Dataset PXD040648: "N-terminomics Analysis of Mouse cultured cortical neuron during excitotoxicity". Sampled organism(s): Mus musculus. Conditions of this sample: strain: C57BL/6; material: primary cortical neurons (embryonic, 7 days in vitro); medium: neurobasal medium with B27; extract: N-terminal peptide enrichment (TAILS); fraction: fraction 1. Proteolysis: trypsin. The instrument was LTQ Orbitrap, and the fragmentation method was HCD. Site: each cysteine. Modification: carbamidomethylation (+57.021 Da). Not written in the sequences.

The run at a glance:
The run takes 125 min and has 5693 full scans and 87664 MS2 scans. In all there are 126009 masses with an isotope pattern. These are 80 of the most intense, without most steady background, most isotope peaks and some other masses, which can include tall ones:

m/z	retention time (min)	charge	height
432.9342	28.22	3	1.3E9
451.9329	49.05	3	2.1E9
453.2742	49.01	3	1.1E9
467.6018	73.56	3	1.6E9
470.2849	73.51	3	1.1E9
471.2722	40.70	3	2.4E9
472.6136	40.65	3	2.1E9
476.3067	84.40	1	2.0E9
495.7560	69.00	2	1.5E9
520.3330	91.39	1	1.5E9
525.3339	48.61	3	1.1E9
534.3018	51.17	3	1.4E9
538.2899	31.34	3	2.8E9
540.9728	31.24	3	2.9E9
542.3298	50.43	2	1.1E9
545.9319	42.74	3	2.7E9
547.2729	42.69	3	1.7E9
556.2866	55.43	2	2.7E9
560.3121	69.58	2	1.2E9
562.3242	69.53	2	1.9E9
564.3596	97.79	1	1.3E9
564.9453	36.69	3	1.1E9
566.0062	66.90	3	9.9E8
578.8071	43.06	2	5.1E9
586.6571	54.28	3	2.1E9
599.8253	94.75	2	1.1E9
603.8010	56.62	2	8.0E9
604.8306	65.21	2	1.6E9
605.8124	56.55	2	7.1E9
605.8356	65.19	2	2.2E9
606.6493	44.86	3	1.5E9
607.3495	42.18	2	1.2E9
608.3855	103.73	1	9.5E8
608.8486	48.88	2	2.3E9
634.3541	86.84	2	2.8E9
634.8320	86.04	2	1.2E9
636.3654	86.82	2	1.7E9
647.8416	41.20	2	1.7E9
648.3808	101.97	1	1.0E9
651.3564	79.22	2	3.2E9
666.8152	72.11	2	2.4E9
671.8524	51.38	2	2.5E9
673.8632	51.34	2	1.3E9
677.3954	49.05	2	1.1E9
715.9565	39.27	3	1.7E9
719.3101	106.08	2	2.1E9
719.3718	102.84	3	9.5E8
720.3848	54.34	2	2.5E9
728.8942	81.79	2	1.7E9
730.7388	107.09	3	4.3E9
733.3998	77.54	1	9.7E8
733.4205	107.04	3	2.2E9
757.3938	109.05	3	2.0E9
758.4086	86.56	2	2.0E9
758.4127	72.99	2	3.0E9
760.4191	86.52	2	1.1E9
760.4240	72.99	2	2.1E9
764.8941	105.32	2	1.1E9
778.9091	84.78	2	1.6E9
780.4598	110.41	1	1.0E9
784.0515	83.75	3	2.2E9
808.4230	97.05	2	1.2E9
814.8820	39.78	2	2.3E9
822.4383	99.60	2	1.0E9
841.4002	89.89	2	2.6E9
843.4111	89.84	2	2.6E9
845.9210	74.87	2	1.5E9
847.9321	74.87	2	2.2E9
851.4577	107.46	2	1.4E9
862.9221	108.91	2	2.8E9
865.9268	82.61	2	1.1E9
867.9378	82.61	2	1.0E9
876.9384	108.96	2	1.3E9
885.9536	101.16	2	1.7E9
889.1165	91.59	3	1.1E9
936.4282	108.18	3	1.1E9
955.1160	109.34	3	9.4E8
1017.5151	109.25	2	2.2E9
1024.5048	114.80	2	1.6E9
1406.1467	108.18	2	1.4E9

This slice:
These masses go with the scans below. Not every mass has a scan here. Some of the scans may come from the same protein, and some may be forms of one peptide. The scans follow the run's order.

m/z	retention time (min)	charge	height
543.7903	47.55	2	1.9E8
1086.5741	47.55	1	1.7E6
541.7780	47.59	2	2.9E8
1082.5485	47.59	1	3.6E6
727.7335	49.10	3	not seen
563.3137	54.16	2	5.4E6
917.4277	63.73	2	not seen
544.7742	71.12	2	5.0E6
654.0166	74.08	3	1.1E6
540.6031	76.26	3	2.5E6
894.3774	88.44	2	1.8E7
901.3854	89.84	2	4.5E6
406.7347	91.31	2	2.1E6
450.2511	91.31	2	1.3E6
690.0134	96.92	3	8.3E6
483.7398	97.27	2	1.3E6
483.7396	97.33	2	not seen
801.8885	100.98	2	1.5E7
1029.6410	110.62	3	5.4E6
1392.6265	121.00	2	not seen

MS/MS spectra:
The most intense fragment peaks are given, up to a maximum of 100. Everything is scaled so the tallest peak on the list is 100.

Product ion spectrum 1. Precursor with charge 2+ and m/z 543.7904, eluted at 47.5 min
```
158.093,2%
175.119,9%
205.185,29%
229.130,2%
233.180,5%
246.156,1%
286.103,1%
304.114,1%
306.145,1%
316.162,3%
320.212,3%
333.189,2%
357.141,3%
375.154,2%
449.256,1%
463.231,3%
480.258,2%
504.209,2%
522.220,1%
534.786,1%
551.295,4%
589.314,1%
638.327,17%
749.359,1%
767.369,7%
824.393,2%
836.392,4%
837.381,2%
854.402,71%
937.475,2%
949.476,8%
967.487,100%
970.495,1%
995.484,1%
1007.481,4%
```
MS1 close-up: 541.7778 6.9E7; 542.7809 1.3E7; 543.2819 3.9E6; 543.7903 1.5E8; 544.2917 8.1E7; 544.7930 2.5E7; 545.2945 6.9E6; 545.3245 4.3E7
Ions assigned: 175.119: y1, 246.156: y2, 333.189: y3, 480.258: y4, 551.295: y5, 638.327: y6, 767.369: y7, 854.402: y8, 967.487: y9, 233.180: b2, 320.212: b3, 449.256: b4, 158.093: y1-NH3, 229.130: y2-NH3, 316.162: y3-NH3, 463.231: y4-NH3, 749.359: y7-H2O, 836.392: y8-H2O, 837.381: y8-NH3, 949.476: y9-H2O, 589.314: b6-H2O, 205.185: a2, 534.786: prec-H2O 2+, 286.103: int(SES-H2O), 304.114: int(SES), 306.145: int(SAF), 375.154: int(SESA)
ID: (+32.06)-SISESAFSAR, probability 90%
From: Glypican-4 (Gpc4, P51655)

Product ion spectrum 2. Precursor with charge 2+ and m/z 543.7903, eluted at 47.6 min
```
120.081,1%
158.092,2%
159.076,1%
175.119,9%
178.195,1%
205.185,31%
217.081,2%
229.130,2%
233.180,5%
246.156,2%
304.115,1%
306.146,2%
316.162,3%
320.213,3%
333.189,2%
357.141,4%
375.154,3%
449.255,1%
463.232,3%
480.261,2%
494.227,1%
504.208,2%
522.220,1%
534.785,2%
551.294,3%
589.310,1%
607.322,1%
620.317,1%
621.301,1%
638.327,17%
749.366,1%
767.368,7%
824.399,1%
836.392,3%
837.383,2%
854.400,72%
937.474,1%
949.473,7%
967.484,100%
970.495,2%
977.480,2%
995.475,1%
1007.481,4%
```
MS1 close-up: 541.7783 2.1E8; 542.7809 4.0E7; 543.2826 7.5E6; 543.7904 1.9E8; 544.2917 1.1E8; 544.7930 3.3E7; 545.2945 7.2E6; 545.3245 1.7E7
Same precursor as scan 1 and at about the same time. Shared peaks include that scan's y2, y3, y4, y5, y6, y7, y8 and y9.
Ions assigned: 175.119: y1, 246.156: y2, 333.189: y3, 480.261: y4, 551.294: y5, 638.327: y6, 767.368: y7, 854.400: y8, 967.484: y9, 233.180: b2, 320.213: b3, 449.255: b4, 607.322: b6, 158.092: y1-NH3, 229.130: y2-NH3, 316.162: y3-NH3, 463.232: y4-NH3, 620.317: y6-H2O, 621.301: y6-NH3, 836.392: y8-H2O, 949.473: y9-H2O, 589.310: b6-H2O, 205.185: a2, 534.785: prec-H2O 2+, 159.076: int(SA), 217.081: int(SE), 304.115: int(SES), 306.146: int(SAF), 375.154: int(SESA), 120.081: immonium F
ID: (+32.06)-SISESAFSAR, probability 90%
From: Glypican-4 (Gpc4, P51655)

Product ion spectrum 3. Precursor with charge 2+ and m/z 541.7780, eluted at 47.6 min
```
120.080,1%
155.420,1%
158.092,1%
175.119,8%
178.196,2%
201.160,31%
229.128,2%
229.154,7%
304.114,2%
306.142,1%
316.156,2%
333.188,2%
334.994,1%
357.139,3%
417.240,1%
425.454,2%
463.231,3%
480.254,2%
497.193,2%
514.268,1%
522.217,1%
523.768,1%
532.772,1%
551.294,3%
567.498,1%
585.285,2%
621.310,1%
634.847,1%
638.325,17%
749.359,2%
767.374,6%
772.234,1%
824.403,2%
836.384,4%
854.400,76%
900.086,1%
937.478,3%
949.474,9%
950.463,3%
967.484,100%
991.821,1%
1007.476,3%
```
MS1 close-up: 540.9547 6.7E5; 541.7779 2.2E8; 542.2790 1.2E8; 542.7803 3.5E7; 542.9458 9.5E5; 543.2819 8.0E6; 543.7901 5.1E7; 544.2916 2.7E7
Against scan 2, this peptide measures about 4.02 Da lighter. Recurring here: that scan's y1, y3, y4, y5, y6, y7, y8 and y9. Shifted by that mass: that scan's b2 to 229.154.
Ions assigned: 175.119: y1, 333.188: y3, 480.254: y4, 551.294: y5, 638.325: y6, 767.374: y7, 854.400: y8, 967.484: y9, 229.154: b2, 158.092: y1-NH3, 229.128: y2-NH3, 463.231: y4-NH3, 749.359: y7-H2O, 836.384: y8-H2O, 949.474: y9-H2O, 950.463: y9-NH3, 585.285: b6-H2O, 201.160: a2, 532.772: prec-H2O 2+, 304.114: int(SES), 120.080: immonium F
ID: (+28.03)-SISESAFSAR, probability 90%
From: Glypican-4 (Gpc4, P51655)

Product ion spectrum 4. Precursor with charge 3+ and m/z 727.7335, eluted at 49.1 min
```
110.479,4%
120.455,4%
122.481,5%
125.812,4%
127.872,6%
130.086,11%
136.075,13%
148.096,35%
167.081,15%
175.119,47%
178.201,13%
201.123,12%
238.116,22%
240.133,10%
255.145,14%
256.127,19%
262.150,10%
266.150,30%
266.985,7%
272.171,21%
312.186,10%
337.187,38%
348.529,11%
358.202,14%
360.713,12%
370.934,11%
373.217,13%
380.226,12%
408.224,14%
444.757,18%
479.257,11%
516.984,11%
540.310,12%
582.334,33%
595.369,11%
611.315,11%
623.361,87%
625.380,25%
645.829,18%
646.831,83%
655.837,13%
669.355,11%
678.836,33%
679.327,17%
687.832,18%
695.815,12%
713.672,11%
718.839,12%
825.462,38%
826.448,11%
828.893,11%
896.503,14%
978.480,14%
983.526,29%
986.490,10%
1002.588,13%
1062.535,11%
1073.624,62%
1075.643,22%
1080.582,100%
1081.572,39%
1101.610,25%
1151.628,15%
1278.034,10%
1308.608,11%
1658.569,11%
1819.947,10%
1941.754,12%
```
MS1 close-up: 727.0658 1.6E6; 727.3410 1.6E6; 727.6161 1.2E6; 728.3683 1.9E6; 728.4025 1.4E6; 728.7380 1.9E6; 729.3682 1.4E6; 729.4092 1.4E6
Ions assigned: 175.119: y1, 272.171: y2, 582.334: y6, 669.355: y7, 825.462: y9, 896.503: y10, 983.526: y11, 1080.582: y12, 1151.628: y13, 623.361: b6, 312.186: b6 2+, 360.713: b7 2+, 444.757: b9 2+, 1101.610: b12, 255.145: y2-NH3, 595.369: a6, 1073.624: a12, 240.133: int(APA), 256.127: int(APS), 266.150: int(PPA), 337.187: int(PPAA), 408.224: int(PPAAA)
ID: (+28.03)-RAPAAQPPAAAAPSAVGSPAAAPR, probability 90%
From: Coiled-coil-helix-coiled-coil-helix domain-containing protein 2 (Chchd2, Q9D1L0)

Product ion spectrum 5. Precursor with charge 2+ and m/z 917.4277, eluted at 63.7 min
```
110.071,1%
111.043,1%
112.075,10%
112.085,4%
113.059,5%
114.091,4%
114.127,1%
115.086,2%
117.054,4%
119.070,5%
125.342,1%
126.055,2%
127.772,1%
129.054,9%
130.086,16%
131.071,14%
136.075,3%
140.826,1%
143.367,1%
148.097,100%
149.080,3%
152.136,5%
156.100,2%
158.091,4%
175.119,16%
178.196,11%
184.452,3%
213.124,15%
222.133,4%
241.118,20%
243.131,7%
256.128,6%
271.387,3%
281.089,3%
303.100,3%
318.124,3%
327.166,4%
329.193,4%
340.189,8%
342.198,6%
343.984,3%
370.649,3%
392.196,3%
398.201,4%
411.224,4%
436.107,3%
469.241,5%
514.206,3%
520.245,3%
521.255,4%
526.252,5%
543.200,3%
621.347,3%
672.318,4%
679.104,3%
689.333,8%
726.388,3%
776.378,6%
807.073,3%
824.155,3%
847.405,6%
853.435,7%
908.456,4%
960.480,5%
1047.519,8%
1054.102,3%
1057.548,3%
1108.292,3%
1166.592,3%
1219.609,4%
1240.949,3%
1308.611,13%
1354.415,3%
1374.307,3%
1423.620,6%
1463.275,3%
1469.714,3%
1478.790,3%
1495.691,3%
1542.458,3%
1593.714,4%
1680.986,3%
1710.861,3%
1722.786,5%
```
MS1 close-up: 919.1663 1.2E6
Ions assigned: 175.119: y1, 521.255: y4, 689.333: y6, 776.378: y7, 847.405: y8, 960.480: y9, 1047.519: y10, 1308.611: y12, 1423.620: y13, 1593.714: y15, 241.118: b2, 340.189: b3, 411.224: b4, 526.252: b5, 158.091: y1-NH3, 318.124: y2-NH3, 672.318: y6-NH3, 213.124: a2, 256.128: int(ASP), 327.166: int(ASPA)
ID: PE(+14.02)VADTCSLASPASVCR, probability 85%
From: Leukotriene A-4 hydrolase (Lta4h, P24527)

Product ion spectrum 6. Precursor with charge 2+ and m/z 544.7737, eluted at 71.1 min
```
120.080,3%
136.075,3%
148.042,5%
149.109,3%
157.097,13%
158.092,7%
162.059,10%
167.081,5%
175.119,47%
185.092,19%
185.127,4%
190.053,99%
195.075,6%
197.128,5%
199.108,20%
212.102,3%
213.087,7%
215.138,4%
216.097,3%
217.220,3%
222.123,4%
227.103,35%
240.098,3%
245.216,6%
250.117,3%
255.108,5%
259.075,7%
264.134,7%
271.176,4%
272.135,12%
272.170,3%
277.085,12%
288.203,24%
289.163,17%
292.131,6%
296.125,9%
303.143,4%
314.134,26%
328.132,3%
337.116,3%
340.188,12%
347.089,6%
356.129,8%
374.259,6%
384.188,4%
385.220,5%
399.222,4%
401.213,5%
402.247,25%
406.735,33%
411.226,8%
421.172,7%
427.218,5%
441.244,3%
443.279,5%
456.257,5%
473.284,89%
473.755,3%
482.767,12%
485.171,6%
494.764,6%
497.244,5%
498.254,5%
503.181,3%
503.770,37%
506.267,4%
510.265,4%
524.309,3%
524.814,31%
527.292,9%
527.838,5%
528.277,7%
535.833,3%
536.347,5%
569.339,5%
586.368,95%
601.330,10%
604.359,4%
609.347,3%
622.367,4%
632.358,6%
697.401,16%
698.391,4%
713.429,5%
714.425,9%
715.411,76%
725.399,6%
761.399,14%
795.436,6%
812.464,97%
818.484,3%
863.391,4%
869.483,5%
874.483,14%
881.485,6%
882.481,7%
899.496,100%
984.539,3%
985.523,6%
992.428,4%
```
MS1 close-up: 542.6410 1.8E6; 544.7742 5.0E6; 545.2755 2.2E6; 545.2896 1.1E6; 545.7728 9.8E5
Ions assigned: 175.119: y1, 289.163: y2, 402.247: y3, 473.284: y4, 586.368: y5, 715.411: y6, 812.464: y7, 406.735: y7 2+, 899.496: y8, 190.053: b1, 277.085: b2, 503.181: b4, 158.092: y1-NH3, 272.135: y2-NH3, 385.220: y3-NH3, 456.257: y4-NH3, 569.339: y5-NH3, 697.401: y6-H2O, 795.436: y7-NH3, 881.485: y8-H2O, 441.244: y8-H2O 2+, 213.087: b2-CH4SO, 259.075: b2-H2O, 356.129: b3-H2O, 485.171: b4-H2O, 162.059: a1, 157.097: int(SP-CO), 167.081: int(SP-H2O), 185.092: int(SP), 185.127: int(IA), 199.108: int(PE-CO), 227.103: int(PE), 296.125: int(SPE-H2O), 314.134: int(SPE), 340.188: int(PEI), 411.226: int(PEIA), 427.218: int(SPEI), 524.309: int(PEIAL)
ID: (+42.01)-M(+15.99)SPEIALNR, probability 99%
From: BRISC and BRCA1-A complex member 2 (Babam2, Q8K3W0)

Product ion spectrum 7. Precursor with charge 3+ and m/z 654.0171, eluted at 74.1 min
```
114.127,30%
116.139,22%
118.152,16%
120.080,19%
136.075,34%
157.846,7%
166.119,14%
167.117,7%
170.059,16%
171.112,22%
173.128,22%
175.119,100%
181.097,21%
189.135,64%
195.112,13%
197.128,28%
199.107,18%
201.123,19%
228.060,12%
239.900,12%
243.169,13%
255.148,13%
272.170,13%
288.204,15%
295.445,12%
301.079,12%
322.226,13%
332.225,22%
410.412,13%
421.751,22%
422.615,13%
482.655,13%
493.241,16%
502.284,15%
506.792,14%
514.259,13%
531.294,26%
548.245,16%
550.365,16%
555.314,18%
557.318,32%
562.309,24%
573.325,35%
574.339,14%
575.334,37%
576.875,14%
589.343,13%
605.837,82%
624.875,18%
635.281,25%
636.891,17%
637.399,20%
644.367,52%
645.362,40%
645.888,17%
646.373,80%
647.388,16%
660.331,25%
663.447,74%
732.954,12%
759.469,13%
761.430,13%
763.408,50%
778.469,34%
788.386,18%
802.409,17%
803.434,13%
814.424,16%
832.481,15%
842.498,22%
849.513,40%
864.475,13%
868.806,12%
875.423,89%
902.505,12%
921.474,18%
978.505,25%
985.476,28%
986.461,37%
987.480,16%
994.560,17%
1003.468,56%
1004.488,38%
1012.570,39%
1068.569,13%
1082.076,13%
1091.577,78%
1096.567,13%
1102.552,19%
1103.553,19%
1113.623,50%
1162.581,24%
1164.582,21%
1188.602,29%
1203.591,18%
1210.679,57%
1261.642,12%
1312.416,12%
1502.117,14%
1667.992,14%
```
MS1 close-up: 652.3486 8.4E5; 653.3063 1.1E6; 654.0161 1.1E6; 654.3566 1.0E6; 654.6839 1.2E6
Ions assigned: 175.119: y1, 288.204: y2, 531.294: y4, 660.331: y5, 788.386: y6, 875.423: y7, 1003.468: y8, 1102.552: y9, 1203.591: y10, 243.169: b2, 502.284: b5, 573.325: b6, 644.367: b7, 514.259: y4-NH3, 985.476: y8-H2O, 986.461: y8-NH3, 493.241: y8-H2O 2+, 555.314: b6-H2O, 1103.553: y9 isotope
ID: (+28.03)-TLTGTAALTVQSQEENLR, probability 90%
From: Leukotriene A-4 hydrolase (Lta4h, P24527)

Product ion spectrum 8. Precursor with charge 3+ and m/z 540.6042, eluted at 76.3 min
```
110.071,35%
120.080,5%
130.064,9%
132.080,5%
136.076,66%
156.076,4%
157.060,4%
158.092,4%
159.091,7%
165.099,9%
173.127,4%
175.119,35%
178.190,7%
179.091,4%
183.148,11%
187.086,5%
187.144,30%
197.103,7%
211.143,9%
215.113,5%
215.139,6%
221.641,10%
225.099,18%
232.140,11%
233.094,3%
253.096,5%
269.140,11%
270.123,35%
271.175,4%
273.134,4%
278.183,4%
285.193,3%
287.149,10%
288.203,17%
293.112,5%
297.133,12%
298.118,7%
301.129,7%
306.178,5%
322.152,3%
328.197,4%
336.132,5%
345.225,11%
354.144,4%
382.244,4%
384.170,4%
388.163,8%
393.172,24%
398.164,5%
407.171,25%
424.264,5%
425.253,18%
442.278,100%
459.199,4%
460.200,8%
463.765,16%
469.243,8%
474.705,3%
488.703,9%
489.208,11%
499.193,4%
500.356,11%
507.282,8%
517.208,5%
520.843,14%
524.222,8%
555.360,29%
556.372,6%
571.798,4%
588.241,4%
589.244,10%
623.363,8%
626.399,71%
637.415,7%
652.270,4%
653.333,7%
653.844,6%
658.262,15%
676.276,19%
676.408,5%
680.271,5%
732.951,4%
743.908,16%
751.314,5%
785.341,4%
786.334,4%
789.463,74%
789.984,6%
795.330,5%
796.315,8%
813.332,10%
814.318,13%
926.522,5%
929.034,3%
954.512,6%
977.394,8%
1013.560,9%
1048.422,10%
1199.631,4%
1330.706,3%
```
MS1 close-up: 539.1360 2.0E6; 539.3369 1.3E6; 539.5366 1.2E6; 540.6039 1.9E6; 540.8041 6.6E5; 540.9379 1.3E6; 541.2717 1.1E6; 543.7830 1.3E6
Ions assigned: 175.119: y1, 232.140: y2, 345.225: y3, 442.278: y4, 221.641: y4 2+, 555.360: y5, 278.183: y5 2+, 626.399: y6, 789.463: y7, 926.522: y8, 463.765: y8 2+, 1013.560: y9, 507.282: y9 2+, 571.798: y10 2+, 653.333: y11 2+, 158.092: y1-NH3, 215.113: y2-NH3, 328.197: y3-NH3, 424.264: y4-H2O, 425.253: y4-NH3, 297.133: b2-H2O, 298.118: b2-NH3, 460.200: b3-H2O, 589.244: b4-H2O, 676.276: b5-H2O, 813.332: b6-H2O, 814.318: b6-NH3, 407.171: b6-H2O 2+, 488.703: b7-H2O 2+, 1048.422: b8-NH3, 524.222: b8-H2O 2+, 287.149: a2, 183.148: int(LP-CO), 197.103: int(SH-CO), 211.143: int(LP), 225.099: int(SH), 273.134: int(HY-CO), 293.112: int(YE), 301.129: int(HY), 336.132: int(ESH-H2O), 354.144: int(ESH), 388.163: int(SHY), 459.199: int(SHYA), 517.208: int(YESH), 110.071: immonium H, 136.076: immonium Y, 159.091: immonium W
ID: QWYESHYALPLGR, probability 99%
From: Small ribosomal subunit protein eS8 (Rps8, P62242)

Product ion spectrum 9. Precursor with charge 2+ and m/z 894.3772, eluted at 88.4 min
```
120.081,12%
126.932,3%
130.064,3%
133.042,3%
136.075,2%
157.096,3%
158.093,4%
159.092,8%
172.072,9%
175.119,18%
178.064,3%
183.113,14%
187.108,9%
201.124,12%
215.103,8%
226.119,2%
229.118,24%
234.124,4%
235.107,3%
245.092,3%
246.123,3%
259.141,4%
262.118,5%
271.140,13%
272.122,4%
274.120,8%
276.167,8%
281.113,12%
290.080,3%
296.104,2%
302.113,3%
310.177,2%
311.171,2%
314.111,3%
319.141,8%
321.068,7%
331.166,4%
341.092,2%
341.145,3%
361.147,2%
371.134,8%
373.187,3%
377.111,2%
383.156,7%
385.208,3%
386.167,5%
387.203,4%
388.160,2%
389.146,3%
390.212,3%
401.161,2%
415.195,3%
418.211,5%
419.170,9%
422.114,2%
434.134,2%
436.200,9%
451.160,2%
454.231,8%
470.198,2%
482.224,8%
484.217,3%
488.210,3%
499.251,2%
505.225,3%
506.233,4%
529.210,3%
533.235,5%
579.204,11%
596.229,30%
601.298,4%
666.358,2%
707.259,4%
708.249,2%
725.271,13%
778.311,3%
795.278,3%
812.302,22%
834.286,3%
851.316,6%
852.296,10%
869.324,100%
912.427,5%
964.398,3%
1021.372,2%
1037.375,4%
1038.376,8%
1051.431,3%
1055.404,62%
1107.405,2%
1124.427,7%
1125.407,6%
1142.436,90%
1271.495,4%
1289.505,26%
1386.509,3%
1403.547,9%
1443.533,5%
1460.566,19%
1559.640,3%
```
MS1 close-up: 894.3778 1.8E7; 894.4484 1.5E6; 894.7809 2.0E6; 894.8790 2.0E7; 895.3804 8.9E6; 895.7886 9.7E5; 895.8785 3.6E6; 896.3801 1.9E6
Ions assigned: 175.119: y1, 276.167: y2, 436.200: y3, 596.229: y4, 725.271: y5, 812.302: y6, 869.324: y7, 1055.404: y8, 1142.436: y9, 1289.505: y10, 1403.547: y11, 1460.566: y12, 1559.640: y13, 229.118: b2, 385.208: b4, 499.251: b5, 158.093: y1-NH3, 259.141: y2-NH3, 419.170: y3-NH3, 579.204: y4-NH3, 707.259: y5-H2O, 708.249: y5-NH3, 795.278: y6-NH3, 851.316: y7-H2O, 852.296: y7-NH3, 1038.376: y8-NH3, 1124.427: y9-H2O, 1125.407: y9-NH3, 1271.495: y10-H2O, 1386.509: y11-NH3, 1443.533: y12-NH3, 310.177: b3-H2O, 482.224: b5-NH3, 201.124: a2, 157.096: int(VG), 172.072: int(GN), 187.108: int(DV-CO), 215.103: int(DV), 234.124: int(NF-CO), 235.107: int(FS), 246.123: int(SW-CO), 262.118: int(NF), 271.140: int(VGN), 272.122: int(DVG), 274.120: int(SW), 290.080: int(EC), 319.141: int(GNF), 321.068: int(CC), 377.111: int(SEC), 386.167: int(DVGN), 418.211: int(VGNF), 422.114: int(CCT), 434.134: int(GSEC), 120.081: immonium F, 133.042: immonium C(cam), 159.092: immonium W
ID: LDVGNFSWGSECCTR, probability 99%
From: Small ribosomal subunit protein eS8 (Rps8, P62242)

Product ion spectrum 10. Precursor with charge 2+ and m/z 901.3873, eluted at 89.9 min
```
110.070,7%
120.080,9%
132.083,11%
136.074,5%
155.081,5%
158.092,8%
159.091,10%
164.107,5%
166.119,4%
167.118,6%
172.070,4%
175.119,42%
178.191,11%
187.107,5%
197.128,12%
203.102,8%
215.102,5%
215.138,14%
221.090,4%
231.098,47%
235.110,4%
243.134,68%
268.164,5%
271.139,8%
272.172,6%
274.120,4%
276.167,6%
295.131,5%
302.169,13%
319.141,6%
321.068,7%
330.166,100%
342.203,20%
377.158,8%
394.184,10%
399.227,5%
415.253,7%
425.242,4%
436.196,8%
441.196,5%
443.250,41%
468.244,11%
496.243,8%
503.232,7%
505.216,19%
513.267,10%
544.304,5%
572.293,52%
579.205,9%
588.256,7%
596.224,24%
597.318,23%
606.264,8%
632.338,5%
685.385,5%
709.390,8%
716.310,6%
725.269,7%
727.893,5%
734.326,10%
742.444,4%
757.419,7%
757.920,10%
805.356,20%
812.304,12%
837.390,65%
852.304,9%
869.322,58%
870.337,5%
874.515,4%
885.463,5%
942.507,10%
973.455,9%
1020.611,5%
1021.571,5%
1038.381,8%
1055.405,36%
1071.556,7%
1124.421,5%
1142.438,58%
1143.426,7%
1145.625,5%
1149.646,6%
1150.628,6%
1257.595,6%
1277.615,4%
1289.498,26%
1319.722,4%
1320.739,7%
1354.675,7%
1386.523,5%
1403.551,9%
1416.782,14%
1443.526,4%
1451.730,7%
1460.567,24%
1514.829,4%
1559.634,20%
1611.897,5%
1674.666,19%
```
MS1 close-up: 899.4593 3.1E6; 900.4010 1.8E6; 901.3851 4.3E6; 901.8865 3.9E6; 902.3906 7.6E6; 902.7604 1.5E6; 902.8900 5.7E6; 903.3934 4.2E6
Ions assigned: no ion series assigned
ID: no peptide assigned

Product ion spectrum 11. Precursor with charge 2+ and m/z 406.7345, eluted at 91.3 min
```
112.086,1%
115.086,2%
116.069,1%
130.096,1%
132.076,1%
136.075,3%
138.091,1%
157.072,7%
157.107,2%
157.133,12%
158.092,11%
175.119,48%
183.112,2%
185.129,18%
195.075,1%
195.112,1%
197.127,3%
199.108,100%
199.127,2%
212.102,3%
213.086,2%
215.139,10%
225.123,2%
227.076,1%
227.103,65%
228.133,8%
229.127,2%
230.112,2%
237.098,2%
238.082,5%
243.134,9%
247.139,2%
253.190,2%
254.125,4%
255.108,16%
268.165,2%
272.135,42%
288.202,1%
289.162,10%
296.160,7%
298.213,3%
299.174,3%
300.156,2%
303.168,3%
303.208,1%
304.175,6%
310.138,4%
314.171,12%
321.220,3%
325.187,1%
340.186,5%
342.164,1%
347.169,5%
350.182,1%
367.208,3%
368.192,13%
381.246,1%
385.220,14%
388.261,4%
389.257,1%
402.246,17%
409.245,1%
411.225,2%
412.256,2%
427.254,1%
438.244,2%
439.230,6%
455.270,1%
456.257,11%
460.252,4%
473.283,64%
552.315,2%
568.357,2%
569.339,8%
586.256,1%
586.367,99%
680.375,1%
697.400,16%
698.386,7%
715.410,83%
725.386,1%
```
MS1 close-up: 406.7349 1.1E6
Relative to scan 6, this peptide measures about 276.08 Da lighter. Shared peaks include scan 6's y1, y2, y3, y4, y5 and y6. Moved by the same mass: that scan's b4 to 227.103 (b2 here).
Ions assigned: 175.119: y1, 289.162: y2, 402.246: y3, 473.283: y4, 586.367: y5, 715.410: y6, 227.103: b2, 340.186: b3, 411.225: b4, 157.107: y1-H2O, 158.092: y1-NH3, 272.135: y2-NH3, 385.220: y3-NH3, 455.270: y4-H2O, 456.257: y4-NH3, 569.339: y5-NH3, 697.400: y6-H2O, 698.386: y6-NH3, 199.108: a2, 157.133: int(IA-CO), 185.129: int(IA), 215.139: int(EI-CO), 225.123: int(EI-H2O), 228.133: int(LN), 243.134: int(EI), 296.160: int(EIA-H2O), 298.213: int(IAL), 299.174: int(ALN), 314.171: int(EIA), 412.256: int(IALN), 427.254: int(EIAL), 112.086: immonium R-NH3
ID: PEIALNR, probability 99%
From: BRISC and BRCA1-A complex member 2 (Babam2, Q8K3W0)

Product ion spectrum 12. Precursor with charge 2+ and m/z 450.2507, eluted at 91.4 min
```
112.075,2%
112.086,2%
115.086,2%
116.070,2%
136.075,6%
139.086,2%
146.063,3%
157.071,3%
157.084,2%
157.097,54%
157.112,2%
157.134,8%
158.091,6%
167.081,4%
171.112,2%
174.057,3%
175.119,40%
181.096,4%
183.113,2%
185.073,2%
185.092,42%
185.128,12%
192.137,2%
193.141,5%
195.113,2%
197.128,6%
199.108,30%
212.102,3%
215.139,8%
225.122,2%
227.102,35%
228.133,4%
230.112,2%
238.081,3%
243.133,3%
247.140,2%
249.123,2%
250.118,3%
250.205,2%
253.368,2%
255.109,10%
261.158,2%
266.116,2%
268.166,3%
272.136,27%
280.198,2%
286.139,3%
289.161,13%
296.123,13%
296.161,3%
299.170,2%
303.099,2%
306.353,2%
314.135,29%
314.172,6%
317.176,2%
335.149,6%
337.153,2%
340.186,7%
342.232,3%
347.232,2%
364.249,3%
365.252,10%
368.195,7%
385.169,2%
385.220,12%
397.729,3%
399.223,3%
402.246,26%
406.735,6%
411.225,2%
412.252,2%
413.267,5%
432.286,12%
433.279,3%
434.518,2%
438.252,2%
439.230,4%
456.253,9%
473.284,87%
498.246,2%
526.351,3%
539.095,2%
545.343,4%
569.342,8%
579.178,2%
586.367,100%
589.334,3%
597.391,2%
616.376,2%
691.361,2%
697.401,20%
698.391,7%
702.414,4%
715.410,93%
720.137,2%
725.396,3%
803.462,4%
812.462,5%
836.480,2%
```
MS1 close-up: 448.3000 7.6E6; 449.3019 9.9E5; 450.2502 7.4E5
Compared with scan 11, this peptide measures about 87.03 Da heavier. The two peak together, so the shorter may have broken off the longer in the ion source. Shared peaks include that scan's y1, y2, y3, y4, y5 and y6. Moved by the same mass: that scan's b2 to 314.135 (b3 here).
Ions assigned: 175.119: y1, 289.161: y2, 402.246: y3, 473.284: y4, 586.367: y5, 715.410: y6, 812.462: y7, 406.735: y7 2+, 185.092: b2, 314.135: b3, 158.091: y1-NH3, 272.136: y2-NH3, 385.220: y3-NH3, 456.253: y4-NH3, 569.342: y5-NH3, 697.401: y6-H2O, 397.729: y7-H2O 2+, 167.081: b2-H2O, 296.123: b3-H2O, 157.097: a2, 286.139: a3, 157.134: int(IA-CO), 185.128: int(IA), 199.108: int(PE-CO), 215.139: int(EI-CO), 225.122: int(EI-H2O), 227.102: int(PE), 228.133: int(LN), 243.133: int(EI), 296.161: int(EIA-H2O), 299.170: int(ALN), 314.172: int(EIA), 340.186: int(PEI), 411.225: int(PEIA), 412.252: int(IALN), 112.086: immonium R-NH3
ID: SPEIALNR, probability 99%
From: BRISC and BRCA1-A complex member 2 (Babam2, Q8K3W0)

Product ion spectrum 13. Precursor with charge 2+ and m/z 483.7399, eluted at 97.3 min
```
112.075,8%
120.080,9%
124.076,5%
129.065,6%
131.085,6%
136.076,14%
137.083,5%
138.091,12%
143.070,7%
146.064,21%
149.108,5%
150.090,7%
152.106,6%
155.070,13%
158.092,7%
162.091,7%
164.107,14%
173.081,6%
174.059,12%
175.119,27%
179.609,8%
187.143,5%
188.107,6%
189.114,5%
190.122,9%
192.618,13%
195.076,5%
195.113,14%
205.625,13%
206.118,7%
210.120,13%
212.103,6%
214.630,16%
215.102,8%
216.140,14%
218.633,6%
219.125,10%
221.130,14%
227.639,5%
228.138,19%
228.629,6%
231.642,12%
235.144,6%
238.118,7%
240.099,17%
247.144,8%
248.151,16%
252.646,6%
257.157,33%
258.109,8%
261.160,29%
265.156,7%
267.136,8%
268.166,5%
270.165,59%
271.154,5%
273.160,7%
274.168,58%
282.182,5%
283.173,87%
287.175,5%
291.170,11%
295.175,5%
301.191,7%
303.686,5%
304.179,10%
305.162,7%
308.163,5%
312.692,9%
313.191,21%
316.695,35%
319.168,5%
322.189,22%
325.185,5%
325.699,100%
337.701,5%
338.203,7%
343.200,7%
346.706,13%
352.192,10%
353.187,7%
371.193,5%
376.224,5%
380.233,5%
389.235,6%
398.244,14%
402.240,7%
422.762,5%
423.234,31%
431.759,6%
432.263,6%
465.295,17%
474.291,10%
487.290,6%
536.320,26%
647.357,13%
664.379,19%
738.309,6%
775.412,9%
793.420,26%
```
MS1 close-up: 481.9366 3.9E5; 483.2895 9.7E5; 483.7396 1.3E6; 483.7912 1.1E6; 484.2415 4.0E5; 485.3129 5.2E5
Ions assigned: 175.119: y1, 322.189: y2, 423.234: y3, 536.320: y4, 664.379: y5, 793.420: y6, 174.059: b1, 158.092: y1-NH3, 304.179: y2-H2O, 305.162: y2-NH3, 647.357: y5-NH3, 775.412: y6-H2O, 146.064: a1, 120.080: immonium F
ID: (+42.01)-MEQLTFR, probability 99%
From: Zinc finger protein 267 (Zfp267, A0A0G2JEM5)

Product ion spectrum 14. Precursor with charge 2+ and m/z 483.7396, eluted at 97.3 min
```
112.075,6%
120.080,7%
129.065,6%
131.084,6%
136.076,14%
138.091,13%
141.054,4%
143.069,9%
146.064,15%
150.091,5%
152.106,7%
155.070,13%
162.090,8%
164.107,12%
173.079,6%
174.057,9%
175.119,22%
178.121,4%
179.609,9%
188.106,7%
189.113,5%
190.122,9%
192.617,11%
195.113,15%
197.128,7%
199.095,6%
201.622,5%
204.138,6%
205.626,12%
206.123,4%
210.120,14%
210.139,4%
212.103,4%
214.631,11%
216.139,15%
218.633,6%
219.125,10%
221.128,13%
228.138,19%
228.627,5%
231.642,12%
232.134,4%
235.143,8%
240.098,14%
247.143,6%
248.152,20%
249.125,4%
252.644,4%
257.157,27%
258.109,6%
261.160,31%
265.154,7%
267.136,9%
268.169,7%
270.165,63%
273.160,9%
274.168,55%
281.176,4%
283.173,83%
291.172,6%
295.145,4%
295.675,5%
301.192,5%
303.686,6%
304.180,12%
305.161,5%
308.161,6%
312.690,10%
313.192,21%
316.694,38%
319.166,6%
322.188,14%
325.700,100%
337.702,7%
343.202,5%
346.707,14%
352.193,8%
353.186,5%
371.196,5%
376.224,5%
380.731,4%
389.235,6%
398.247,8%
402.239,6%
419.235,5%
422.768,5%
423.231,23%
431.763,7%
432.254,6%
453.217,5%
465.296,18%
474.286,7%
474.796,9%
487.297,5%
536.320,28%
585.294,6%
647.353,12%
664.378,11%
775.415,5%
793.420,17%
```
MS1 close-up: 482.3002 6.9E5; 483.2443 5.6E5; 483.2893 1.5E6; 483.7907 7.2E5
Same precursor as scan 13 and at about the same time. Recurring here: scan 13's b1, y1, y2, y3, y4, y5 and y6.
Ions assigned: 175.119: y1, 322.188: y2, 423.231: y3, 536.320: y4, 664.378: y5, 793.420: y6, 174.057: b1, 305.161: y2-NH3, 647.353: y5-NH3, 775.415: y6-H2O, 146.064: a1, 120.080: immonium F
ID: (+42.01)-MEQLTFR, probability 90%
From: Zinc finger protein 267 (Zfp267, A0A0G2JEM5)

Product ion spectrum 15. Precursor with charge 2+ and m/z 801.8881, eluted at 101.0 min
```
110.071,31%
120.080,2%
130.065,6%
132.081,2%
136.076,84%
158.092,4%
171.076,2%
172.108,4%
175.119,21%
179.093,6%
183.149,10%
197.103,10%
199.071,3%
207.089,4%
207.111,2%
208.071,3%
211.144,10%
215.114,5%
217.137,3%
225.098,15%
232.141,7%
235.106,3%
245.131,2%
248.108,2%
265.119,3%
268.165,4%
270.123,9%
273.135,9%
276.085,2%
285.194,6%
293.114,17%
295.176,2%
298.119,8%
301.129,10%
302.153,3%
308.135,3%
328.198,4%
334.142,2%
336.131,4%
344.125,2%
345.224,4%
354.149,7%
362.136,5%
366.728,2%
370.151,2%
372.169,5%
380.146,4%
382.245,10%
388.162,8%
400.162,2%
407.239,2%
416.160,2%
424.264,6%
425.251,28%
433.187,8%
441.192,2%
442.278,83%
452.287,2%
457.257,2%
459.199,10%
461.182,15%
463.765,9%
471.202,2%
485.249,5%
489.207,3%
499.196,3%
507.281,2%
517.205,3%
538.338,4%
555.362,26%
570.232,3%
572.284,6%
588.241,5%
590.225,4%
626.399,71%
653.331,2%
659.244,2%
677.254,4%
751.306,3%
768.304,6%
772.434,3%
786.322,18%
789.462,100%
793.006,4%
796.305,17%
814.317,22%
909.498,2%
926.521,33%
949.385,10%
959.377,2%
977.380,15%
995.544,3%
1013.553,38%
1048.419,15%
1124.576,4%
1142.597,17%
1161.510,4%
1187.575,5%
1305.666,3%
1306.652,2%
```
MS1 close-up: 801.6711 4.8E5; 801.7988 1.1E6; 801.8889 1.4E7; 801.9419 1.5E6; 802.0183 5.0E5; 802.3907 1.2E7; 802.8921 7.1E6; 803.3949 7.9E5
Against scan 8, this peptide measures about 17.03 Da lighter. The peaks in common include that scan's y5, y6, y7, y8, y8 2+, y9, y9 2+ and y11 2+.
Ions assigned: 175.119: y1, 232.141: y2, 345.224: y3, 442.278: y4, 555.362: y5, 626.399: y6, 789.462: y7, 926.521: y8, 463.765: y8 2+, 1013.553: y9, 507.281: y9 2+, 1142.597: y10, 1305.666: y11, 653.331: y11 2+, 298.119: b2, 461.182: b3, 590.225: b4, 677.254: b5, 814.317: b6, 977.380: b7, 1048.419: b8, 1161.510: b9, 158.092: y1-NH3, 215.114: y2-NH3, 328.198: y3-NH3, 425.251: y4-NH3, 538.338: y5-NH3, 772.434: y7-NH3, 909.498: y8-NH3, 995.544: y9-H2O, 1124.576: y10-H2O, 659.244: b5-H2O, 796.305: b6-H2O, 959.377: b7-H2O, 270.123: a2, 433.187: a3, 786.322: a6, 949.385: a7, 183.149: int(LP-CO), 197.103: int(SH-CO), 207.089: int(SH-H2O), 207.111: int(YA-CO), 211.144: int(LP), 225.098: int(SH), 235.106: int(YA), 265.119: int(YE-CO), 268.165: int(PLG), 273.135: int(HY-CO), 293.114: int(YE), 301.129: int(HY), 362.136: int(YES-H2O), 370.151: int(SHY-H2O), 372.169: int(HYA), 380.146: int(YES), 388.162: int(SHY), 459.199: int(SHYA), 485.249: int(HYAL), 517.205: int(YESH), 110.071: immonium H, 136.076: immonium Y
ID: (-17.03)-QWYESHYALPLGR, probability 99%
From: Small ribosomal subunit protein eS8 (Rps8, P62242)

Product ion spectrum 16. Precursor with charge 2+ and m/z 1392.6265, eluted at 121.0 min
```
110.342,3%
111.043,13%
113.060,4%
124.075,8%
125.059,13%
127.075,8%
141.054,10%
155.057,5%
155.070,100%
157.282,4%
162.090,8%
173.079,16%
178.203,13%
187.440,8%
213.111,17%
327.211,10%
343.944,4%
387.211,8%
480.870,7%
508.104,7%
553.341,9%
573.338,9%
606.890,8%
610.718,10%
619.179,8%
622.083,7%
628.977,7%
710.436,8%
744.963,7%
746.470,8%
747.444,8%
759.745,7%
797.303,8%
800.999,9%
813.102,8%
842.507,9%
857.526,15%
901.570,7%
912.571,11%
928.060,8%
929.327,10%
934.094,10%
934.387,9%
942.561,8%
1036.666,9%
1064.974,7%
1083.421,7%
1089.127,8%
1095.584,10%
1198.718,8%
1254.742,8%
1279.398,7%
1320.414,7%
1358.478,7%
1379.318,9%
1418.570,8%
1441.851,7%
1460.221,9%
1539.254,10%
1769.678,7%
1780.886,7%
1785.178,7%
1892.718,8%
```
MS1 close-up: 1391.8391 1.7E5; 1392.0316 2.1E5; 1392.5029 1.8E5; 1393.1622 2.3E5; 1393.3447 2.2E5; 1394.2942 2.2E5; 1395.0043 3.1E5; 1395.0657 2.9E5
Ions assigned: no ion series assigned
ID: unassigned

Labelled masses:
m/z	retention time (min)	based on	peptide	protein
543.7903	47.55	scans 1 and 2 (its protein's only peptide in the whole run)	(+32.06)-SISESAFSAR	Gpc4 (rests on one peptide)
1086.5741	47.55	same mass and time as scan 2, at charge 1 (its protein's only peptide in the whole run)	(+32.06)-SISESAFSAR	Gpc4 (rests on one peptide)
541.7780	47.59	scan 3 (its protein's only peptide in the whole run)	(+28.03)-SISESAFSAR	Gpc4 (rests on one peptide)
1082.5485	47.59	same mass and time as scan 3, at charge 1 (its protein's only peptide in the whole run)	(+28.03)-SISESAFSAR	Gpc4 (rests on one peptide)
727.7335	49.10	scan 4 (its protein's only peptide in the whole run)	(+28.03)-RAPAAQPPAAAAPSAVGSPAAAPR	Chchd2 (rests on one peptide)
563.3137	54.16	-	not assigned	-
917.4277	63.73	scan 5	PE(+14.02)VADTCSLASPASVCR	Lta4h
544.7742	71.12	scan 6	(+42.01)-M(+15.99)SPEIALNR	Babam2
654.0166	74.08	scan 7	(+28.03)-TLTGTAALTVQSQEENLR	Lta4h
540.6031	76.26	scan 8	QWYESHYALPLGR	Rps8
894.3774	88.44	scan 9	LDVGNFSWGSECCTR	Rps8
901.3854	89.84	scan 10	not assigned	-
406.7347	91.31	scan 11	PEIALNR	Babam2
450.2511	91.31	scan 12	SPEIALNR	Babam2
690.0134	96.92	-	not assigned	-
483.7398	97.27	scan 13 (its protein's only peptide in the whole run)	(+42.01)-MEQLTFR	Zfp267 (rests on one peptide)
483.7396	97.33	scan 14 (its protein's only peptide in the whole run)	(+42.01)-MEQLTFR	Zfp267 (rests on one peptide)
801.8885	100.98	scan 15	(-17.03)-QWYESHYALPLGR	Rps8
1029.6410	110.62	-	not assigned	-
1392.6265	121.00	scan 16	not assigned	-

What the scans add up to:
- Scans 5 and 7: 2 peptides of Leukotriene A-4 hydrolase (Lta4h, P24527). These scans cover residues 2-18 and 34-51 of its 611 residues.
- Scans 6, 11 and 12: 3 peptides of BRISC and BRCA1-A complex member 2 (Babam2, Q8K3W0). These scans cover residues 1-9 of its 383 residues.
- Scans 8, 9 and 15: 2 peptides of Small ribosomal subunit protein eS8 (Rps8, P62242). These scans cover residues 60-74 and 111-123 of its 208 residues.